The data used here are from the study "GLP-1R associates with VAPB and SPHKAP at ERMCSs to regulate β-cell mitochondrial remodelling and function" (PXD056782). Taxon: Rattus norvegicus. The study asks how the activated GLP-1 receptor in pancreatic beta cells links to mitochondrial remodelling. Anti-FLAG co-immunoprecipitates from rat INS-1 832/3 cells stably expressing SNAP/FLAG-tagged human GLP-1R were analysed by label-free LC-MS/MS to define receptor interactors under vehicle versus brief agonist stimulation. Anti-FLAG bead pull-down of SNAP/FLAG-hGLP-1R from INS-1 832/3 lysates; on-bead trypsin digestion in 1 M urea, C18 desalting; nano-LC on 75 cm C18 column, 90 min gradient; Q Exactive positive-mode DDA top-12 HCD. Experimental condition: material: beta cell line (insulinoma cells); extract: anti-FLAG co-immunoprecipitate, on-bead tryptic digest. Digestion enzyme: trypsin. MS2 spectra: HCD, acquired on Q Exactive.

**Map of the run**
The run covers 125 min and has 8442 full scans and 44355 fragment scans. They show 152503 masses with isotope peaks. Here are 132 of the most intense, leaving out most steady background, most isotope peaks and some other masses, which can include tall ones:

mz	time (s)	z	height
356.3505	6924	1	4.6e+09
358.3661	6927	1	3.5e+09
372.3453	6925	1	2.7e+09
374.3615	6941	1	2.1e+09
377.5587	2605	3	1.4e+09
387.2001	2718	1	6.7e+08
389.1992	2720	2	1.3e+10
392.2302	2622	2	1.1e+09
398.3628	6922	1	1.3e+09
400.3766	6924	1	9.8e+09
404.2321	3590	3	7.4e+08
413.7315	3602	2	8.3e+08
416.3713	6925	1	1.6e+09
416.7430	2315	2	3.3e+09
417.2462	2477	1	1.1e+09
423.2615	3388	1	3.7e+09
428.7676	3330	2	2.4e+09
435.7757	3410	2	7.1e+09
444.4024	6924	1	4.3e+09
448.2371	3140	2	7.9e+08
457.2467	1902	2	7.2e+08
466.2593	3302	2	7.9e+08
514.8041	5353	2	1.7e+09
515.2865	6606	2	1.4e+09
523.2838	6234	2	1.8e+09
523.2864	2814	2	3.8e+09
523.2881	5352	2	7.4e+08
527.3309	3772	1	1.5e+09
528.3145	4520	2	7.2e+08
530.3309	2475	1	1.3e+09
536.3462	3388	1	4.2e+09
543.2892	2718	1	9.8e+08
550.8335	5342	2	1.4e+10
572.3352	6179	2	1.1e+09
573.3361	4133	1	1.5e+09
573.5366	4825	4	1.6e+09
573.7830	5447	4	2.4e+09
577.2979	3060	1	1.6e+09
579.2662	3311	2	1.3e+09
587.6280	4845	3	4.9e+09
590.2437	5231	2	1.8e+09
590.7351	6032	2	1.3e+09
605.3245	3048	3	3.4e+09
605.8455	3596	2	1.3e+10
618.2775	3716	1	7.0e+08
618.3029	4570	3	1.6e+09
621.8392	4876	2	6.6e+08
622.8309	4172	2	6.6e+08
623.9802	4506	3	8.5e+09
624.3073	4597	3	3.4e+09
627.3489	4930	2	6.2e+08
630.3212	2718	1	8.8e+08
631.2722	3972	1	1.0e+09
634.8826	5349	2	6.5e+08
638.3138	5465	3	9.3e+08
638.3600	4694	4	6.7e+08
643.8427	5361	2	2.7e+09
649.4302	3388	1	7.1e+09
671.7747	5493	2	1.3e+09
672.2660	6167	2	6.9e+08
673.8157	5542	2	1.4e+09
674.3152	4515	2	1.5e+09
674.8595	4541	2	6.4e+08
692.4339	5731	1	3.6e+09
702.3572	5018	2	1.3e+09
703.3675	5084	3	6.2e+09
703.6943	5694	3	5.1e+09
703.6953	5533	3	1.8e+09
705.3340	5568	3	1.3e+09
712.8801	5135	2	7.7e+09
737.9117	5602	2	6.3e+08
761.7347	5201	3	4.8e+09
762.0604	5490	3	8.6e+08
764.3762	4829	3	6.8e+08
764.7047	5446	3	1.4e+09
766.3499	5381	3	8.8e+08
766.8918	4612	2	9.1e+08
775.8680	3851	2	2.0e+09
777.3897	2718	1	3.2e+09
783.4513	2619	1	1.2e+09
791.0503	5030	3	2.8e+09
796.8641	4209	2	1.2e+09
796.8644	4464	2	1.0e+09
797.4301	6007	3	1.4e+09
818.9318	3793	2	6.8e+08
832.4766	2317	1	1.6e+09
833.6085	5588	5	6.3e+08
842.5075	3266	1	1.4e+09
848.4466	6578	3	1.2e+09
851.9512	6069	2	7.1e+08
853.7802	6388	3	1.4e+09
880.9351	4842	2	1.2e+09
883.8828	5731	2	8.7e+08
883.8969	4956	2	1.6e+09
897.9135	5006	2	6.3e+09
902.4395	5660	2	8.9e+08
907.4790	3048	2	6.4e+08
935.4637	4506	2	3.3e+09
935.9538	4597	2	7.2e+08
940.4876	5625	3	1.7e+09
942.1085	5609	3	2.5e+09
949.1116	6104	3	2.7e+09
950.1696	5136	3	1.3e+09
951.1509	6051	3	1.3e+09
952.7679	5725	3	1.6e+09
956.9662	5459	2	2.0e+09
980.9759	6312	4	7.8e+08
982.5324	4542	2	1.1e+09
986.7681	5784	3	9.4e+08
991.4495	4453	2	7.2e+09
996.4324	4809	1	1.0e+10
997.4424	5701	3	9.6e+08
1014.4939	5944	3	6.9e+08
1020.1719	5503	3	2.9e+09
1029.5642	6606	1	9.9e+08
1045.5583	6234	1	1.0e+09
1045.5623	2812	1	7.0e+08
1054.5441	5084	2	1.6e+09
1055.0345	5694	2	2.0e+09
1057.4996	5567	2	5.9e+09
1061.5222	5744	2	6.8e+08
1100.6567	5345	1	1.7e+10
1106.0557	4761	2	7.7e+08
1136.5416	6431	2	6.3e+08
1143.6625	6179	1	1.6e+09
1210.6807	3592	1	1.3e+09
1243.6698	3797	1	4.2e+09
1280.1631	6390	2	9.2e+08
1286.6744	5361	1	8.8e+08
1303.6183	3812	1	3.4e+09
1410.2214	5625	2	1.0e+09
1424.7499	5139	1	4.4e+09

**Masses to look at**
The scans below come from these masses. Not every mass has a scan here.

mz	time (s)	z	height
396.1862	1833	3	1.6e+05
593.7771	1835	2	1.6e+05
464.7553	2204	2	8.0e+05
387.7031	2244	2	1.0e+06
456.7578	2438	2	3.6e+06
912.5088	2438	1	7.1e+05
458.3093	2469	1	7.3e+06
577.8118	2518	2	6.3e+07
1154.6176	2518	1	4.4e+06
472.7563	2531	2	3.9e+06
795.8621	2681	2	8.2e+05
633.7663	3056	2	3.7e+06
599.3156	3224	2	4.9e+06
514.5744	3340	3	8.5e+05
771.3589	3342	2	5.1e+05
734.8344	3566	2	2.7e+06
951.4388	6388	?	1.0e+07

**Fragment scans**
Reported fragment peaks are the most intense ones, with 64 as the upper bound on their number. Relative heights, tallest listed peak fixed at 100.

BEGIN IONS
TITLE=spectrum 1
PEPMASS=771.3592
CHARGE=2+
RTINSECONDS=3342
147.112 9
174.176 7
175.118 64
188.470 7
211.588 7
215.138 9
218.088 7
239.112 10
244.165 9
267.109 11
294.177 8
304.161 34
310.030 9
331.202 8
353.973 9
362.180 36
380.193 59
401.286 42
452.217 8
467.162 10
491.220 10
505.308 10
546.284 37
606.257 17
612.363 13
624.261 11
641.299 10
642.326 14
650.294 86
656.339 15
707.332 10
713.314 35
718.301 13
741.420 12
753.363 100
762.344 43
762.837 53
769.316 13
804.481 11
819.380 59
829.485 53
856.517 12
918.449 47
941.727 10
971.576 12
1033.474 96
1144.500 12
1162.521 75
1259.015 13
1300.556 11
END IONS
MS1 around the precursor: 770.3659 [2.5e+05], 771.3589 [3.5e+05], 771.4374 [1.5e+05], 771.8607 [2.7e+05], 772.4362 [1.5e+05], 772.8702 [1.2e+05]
Peptide: ELHEDVSADLEER
Posterior probability: 0.99
Ion assignments: {"1033.474": "y9", "650.294": "y11++", "1162.521": "y10", "175.118": "y1", "380.193": "b3", "819.380": "y7", "762.837": "parent-NH3++", "918.449": "y8", "762.344": "parent-H2O++", "546.284": "y4", "362.180": "b3-H2O", "304.161": "y2", "606.257": "b5-H2O", "1144.500": "y10-H2O", "624.261": "b5", "267.109": "int. HE", "491.220": "b4-H2O", "239.112": "int. HE-CO", "215.138": "a2"}

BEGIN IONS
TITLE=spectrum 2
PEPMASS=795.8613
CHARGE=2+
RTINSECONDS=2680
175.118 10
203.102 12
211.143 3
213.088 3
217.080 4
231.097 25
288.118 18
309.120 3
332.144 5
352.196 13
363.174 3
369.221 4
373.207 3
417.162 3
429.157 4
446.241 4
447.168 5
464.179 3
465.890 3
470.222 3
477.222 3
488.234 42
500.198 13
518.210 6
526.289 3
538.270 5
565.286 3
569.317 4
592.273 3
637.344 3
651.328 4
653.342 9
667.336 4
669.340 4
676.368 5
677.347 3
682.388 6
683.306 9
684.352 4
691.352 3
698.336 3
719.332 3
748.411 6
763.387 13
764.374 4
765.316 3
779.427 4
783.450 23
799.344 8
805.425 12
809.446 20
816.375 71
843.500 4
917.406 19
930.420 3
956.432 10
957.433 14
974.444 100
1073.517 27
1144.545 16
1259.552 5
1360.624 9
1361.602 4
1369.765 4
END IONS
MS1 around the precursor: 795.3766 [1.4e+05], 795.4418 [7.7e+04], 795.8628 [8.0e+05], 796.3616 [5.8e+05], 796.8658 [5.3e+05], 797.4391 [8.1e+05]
Peptide: TETDAVGTPQNNGMR
Posterior probability: 0.99
Ion assignments: {"974.444": "y9", "816.375": "y7", "1073.517": "y10", "231.097": "b2", "288.118": "int. TDA", "1144.545": "y11", "500.198": "b5-H2O", "203.102": "a2", "956.432": "y9-H2O", "175.118": "y1", "1360.624": "y13", "799.344": "y7-NH3", "518.210": "b5", "332.144": "b3", "447.168": "b4", "429.157": "b4-H2O", "217.080": "int. TD", "417.162": "int. ETDA", "477.222": "y4", "213.088": "b2-H2O"}

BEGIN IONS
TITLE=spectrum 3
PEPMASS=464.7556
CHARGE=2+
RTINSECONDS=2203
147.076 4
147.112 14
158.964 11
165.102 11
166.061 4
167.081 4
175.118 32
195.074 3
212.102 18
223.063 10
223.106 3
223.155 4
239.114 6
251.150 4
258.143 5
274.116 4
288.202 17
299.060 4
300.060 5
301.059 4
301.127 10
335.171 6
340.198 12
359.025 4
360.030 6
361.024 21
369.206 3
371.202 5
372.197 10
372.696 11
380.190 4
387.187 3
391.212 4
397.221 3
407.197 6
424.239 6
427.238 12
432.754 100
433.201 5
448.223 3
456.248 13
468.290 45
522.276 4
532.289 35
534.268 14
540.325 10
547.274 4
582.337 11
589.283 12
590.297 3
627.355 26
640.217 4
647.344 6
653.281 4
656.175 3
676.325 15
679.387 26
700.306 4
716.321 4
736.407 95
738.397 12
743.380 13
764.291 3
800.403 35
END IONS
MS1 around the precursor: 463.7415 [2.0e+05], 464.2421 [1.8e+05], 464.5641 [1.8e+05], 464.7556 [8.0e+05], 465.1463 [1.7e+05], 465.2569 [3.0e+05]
Peptide: KGPNPLM(ox)R
Posterior probability: 0.95
Ion assignments: {"432.754": "parent-CH4SO++", "736.407": "y7-CH4SO", "468.290": "y4-CH4SO", "800.403": "y7", "532.289": "y4", "175.118": "y1", "679.387": "y6-CH4SO", "743.380": "y6", "456.248": "parent-NH3++", "340.198": "y6-CH4SO++", "582.337": "y5-CH4SO", "372.197": "y6++", "380.190": "b4-NH3", "397.221": "b4"}

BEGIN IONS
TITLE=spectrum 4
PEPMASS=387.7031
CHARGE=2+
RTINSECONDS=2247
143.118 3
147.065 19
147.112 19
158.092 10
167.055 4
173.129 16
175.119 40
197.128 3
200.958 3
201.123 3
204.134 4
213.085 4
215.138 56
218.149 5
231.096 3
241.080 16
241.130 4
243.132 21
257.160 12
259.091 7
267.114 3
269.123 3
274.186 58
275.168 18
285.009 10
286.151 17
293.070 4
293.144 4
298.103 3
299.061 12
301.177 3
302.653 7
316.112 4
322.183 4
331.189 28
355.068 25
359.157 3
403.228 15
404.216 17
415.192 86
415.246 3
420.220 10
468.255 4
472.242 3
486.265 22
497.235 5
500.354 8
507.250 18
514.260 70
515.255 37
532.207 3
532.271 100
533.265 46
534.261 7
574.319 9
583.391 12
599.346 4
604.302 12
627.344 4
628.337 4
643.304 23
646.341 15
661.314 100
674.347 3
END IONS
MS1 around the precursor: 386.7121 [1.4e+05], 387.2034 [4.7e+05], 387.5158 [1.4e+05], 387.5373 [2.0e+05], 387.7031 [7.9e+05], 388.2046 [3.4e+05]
Peptide: LEEAQGK
Posterior probability: 0.55
Other contenders: IEDQAAK, 0.10; something unlisted, 0.35
Different peptides fit this precursor.
Ion assignments under the best match: {"661.314": "y6", "532.271": "y5", "514.260": "y5-H2O", "215.138": "a2", "643.304": "y6-H2O", "243.132": "b2", "147.112": "y1", "241.080": "int. EE-H2O", "403.228": "y4", "259.091": "int. EE", "204.134": "y2", "231.096": "int. EE-CO"}

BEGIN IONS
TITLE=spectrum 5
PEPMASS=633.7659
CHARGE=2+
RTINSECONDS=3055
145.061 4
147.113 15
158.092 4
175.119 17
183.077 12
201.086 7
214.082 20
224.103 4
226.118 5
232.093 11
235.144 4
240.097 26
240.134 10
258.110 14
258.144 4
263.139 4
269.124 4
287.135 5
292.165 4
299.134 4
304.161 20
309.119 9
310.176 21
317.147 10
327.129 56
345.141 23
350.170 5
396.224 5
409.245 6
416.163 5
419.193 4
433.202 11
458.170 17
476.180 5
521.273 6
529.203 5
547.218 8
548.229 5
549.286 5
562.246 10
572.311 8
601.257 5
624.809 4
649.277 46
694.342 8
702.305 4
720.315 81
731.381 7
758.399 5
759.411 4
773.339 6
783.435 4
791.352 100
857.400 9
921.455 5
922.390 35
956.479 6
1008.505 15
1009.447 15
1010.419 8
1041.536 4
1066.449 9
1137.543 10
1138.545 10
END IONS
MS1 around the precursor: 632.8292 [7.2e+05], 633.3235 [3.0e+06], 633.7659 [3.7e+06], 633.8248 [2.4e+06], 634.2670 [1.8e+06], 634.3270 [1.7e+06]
Peptide: (ac)-ASGSMAASEEER
Posterior probability: 0.99
Ion assignments: {"791.352": "y7", "720.315": "y6", "327.129": "b4-H2O", "649.277": "y5", "922.390": "y8", "240.097": "b3-H2O", "345.141": "b4", "214.082": "int. SGS-H2O", "304.161": "y2", "175.119": "y1", "458.170": "b5-H2O", "258.110": "b3", "183.077": "b2-H2O", "433.202": "y3", "232.093": "int. SGS", "562.246": "y4", "317.147": "a4", "1066.449": "y10", "547.218": "b6", "201.086": "b2", "773.339": "y7-H2O", "529.203": "b6-H2O", "287.135": "y2-NH3", "476.180": "b5", "145.061": "int. SG", "158.092": "y1-NH3", "702.305": "y6-H2O"}
Likely co-fragmented peptide: KESYSVYVYK (2+, m/z 633.32): y1 147.113, b2 258.144, y2 310.176, y3 409.245, y4 572.311, b6 694.342, b7 857.400, y8 1008.505, y9 1137.543

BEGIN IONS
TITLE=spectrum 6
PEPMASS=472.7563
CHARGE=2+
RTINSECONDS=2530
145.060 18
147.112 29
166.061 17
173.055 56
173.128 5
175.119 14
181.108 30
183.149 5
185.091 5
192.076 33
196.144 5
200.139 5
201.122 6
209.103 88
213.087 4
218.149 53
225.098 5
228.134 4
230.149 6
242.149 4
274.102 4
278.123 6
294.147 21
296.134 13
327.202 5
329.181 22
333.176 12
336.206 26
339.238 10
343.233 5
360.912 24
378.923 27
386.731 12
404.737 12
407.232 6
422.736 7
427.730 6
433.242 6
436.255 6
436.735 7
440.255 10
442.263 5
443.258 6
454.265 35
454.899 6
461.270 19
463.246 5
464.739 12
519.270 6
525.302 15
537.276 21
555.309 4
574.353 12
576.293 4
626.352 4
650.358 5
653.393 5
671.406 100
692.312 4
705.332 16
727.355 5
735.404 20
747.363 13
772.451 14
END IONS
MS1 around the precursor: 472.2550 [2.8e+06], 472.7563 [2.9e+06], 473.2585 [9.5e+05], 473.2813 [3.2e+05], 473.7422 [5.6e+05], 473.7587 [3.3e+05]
Peptide: (carb)-ETPLKDAK
Posterior probability: 0.90
Ion assignments: {"671.406": "y6", "173.055": "b1", "218.149": "y2", "454.265": "int. PLKD", "147.112": "y1", "336.206": "y6++", "461.270": "y4", "145.060": "a1", "525.302": "int. PLKDA", "772.451": "y7", "333.176": "y3", "574.353": "y5", "386.731": "y7++", "339.238": "int. PLK", "443.258": "y4-H2O", "201.122": "y2-NH3", "653.393": "y6-H2O", "327.202": "y6-H2O++", "727.355": "b6", "200.139": "y2-H2O", "274.102": "b2"}

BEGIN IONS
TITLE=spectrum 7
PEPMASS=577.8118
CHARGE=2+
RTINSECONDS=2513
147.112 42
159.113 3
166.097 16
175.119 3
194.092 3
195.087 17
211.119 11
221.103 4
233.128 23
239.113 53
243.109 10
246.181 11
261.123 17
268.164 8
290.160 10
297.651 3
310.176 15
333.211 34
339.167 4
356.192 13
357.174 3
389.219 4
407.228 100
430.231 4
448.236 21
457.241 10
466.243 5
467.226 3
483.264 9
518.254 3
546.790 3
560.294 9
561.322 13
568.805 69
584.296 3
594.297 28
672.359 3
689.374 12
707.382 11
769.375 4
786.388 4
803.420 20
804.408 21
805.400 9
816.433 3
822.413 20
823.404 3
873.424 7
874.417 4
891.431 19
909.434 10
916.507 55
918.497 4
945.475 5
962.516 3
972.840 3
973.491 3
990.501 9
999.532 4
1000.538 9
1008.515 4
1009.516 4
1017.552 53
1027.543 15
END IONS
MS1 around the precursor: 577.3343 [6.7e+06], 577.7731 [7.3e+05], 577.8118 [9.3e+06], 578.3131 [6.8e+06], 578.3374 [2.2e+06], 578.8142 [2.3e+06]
Peptide: HTLNQIDSVK
Posterior probability: 0.99
Ion assignments: {"568.805": "parent-H2O++", "916.507": "y8", "1017.552": "y9", "239.113": "b2", "147.112": "y1", "333.211": "y3", "594.297": "b5", "448.236": "y4", "804.408": "b7-H2O", "803.420": "y7", "822.413": "b7", "891.431": "b8-H2O", "356.192": "int. LNQ", "561.322": "y5", "689.374": "y6", "707.382": "b6", "246.181": "y2", "211.119": "a2", "457.241": "int. TLNQ", "909.434": "b8", "243.109": "int. NQ", "990.501": "b9-H2O", "1000.538": "y9-NH3", "466.243": "b4", "999.532": "y9-H2O", "786.388": "y7-NH3", "1009.516": "b9 iso1", "1008.515": "b9", "430.231": "y4-H2O", "221.103": "b2-H2O", "297.651": "b5++", "672.359": "y6-NH3", "357.174": "int. QID"}

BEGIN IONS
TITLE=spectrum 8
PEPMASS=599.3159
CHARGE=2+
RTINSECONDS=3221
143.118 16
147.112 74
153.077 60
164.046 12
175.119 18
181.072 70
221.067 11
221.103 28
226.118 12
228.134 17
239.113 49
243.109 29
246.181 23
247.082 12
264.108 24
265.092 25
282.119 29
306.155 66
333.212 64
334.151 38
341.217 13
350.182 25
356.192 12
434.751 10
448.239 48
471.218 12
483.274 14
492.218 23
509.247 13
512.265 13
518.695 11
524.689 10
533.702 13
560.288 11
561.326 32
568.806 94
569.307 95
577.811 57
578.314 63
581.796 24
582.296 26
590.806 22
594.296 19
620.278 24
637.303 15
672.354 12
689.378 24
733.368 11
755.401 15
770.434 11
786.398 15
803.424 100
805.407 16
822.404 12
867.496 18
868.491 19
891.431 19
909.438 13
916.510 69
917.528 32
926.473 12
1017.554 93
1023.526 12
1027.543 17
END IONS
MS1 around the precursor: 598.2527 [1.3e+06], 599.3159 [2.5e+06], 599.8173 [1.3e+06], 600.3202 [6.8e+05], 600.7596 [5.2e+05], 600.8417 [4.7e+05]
Against scan 7, this peptide measures about 43.01 Da heavier. The peaks in common include scan 7's y2, y3, y4, y5, y6, y7, y8 and y9. Moved by the same mass: scan 7's b2 to 282.119, b4 to 509.247, b5 to 637.303.
Peptide: (carb)-HTLNQIDSVK
Posterior probability: 0.90
Ion assignments: {"803.424": "y7", "1017.554": "y9", "147.112": "y1", "181.072": "b1", "916.510": "y8", "333.212": "y3", "153.077": "a1", "448.239": "y4", "561.326": "y5", "282.119": "b2", "243.109": "int. NQ", "689.378": "y6", "264.108": "b2-H2O", "620.278": "b5-NH3", "246.181": "y2", "492.218": "b4-NH3", "590.806": "parent-NH3++", "228.134": "int. LN", "786.398": "y7-NH3", "637.303": "b5", "509.247": "b4", "356.192": "int. LNQ", "471.218": "int. NQID", "672.354": "y6-NH3", "733.368": "b6-NH3"}

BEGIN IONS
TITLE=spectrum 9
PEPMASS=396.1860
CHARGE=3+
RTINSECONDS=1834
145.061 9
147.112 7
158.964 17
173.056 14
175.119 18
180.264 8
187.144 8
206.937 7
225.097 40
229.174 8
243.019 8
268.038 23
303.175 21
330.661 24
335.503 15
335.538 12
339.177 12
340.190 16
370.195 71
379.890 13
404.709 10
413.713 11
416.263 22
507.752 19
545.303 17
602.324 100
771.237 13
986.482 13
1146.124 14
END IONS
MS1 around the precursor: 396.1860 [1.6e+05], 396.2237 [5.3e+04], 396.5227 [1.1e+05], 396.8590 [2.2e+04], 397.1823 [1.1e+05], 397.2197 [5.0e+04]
Peptide: GDSTSHGEIAGR
Posterior probability: 0.99
Ion assignments: {"602.324": "y6", "370.195": "y7++", "225.097": "int. SH", "416.263": "y4", "303.175": "y3", "507.752": "y10++", "175.119": "y1", "545.303": "y5", "173.056": "b2", "413.713": "y8++", "404.709": "y8-H2O++", "145.061": "a2"}

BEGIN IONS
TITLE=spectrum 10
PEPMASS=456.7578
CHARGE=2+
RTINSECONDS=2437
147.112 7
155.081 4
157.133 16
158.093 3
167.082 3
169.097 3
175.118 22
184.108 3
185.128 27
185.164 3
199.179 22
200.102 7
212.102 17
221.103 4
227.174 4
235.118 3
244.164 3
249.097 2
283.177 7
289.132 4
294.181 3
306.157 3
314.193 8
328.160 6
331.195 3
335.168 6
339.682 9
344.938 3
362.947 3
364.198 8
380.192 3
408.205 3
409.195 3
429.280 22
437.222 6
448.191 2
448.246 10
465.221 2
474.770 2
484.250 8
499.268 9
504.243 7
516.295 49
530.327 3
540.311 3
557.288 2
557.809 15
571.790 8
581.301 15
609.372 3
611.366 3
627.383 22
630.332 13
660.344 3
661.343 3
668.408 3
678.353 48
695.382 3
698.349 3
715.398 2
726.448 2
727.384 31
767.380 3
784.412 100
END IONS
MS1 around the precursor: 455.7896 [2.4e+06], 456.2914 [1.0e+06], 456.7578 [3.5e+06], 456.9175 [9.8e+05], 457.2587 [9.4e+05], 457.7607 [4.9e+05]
Relative to scan 3, the neutral mass is about 16.00 Da lighter. The peaks in common include scan 3's y1. Shifted by that mass, divided by the ion's charge: that scan's y4 to 516.295, y6 to 727.384, y6++ to 364.198, y7 to 784.412.
Peptide: KGPNPLMR
Posterior probability: 0.99
Ion assignments: {"784.412": "y7", "516.295": "y4", "727.384": "y6", "175.118": "y1", "212.102": "int. PN", "630.332": "y5", "448.246": "parent-NH3++", "499.268": "y4-NH3", "364.198": "y6++", "283.177": "b3", "155.081": "int. GP", "289.132": "y2-NH3", "184.108": "int. PN-CO", "169.097": "b2-NH3", "380.192": "b4-NH3", "158.093": "y1-NH3", "306.157": "y2", "767.380": "y7-NH3"}
Likely co-fragmented peptide: ALVPTPGKK (2+, m/z 455.79): y1 147.112, b2 185.128, y4 429.280, y5 530.327, y6 627.383, y7 726.448

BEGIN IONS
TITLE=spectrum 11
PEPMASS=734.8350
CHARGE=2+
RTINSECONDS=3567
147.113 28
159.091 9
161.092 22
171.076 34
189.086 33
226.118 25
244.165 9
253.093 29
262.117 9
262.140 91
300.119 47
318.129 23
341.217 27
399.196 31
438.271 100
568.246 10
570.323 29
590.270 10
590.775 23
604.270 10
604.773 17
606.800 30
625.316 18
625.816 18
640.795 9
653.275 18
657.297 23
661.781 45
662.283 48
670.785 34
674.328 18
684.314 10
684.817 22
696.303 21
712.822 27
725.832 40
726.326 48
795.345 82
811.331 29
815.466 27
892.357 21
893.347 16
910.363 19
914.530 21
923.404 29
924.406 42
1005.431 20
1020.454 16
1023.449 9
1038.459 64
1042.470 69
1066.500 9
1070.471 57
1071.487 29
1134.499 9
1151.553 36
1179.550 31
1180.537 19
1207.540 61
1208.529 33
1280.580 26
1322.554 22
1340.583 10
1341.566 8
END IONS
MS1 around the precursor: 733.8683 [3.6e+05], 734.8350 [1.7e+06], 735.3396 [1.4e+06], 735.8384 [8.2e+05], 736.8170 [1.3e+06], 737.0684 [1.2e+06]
Peptide: TSELNLDQFHDK with a sodium ion in place of a proton (+21.982 Da); the site is not settled
Posterior probability: 0.90
Ion assignments: {"262.140": "y2", "795.345": "b7", "1038.459": "y8", "1207.540": "b10", "1070.471": "b9", "662.283": "b11++ iso1", "726.326": "parent-NH3++", "300.119": "b3-H2O", "661.781": "b11++", "924.406": "y7", "725.832": "parent-H2O++", "1151.553": "y9", "171.076": "b2-H2O", "189.086": "b2", "399.196": "y3", "253.093": "int. HD", "923.404": "b8", "811.331": "y6", "147.113": "y1", "341.217": "int. LNL", "1280.580": "y10", "318.129": "b3", "657.297": "y5-NH3", "161.092": "a2", "1322.554": "b11", "653.275": "b11-NH3++", "674.328": "y5", "1020.454": "y8-H2O", "684.314": "y11++", "604.270": "b10++", "1134.499": "y9-NH3", "640.795": "y10++"}

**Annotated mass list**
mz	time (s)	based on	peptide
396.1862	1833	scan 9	GDSTSHGEIAGR
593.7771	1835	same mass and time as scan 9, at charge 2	GDSTSHGEIAGR
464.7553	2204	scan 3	KGPNPLM(ox)R
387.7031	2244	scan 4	LEEAQGK (uncertain)
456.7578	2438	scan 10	KGPNPLMR
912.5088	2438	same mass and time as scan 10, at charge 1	KGPNPLMR
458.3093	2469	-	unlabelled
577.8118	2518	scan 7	HTLNQIDSVK
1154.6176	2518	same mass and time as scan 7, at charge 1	HTLNQIDSVK
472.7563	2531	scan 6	(carb)-ETPLKDAK
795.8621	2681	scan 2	TETDAVGTPQNNGMR
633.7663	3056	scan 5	(ac)-ASGSMAASEEER
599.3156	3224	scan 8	(carb)-HTLNQIDSVK
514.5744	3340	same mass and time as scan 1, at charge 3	ELHEDVSADLEER
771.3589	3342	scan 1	ELHEDVSADLEER
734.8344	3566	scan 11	TSELNLDQFHDK, carrying a sodium ion in place of a proton (+21.982 Da) at an undetermined site
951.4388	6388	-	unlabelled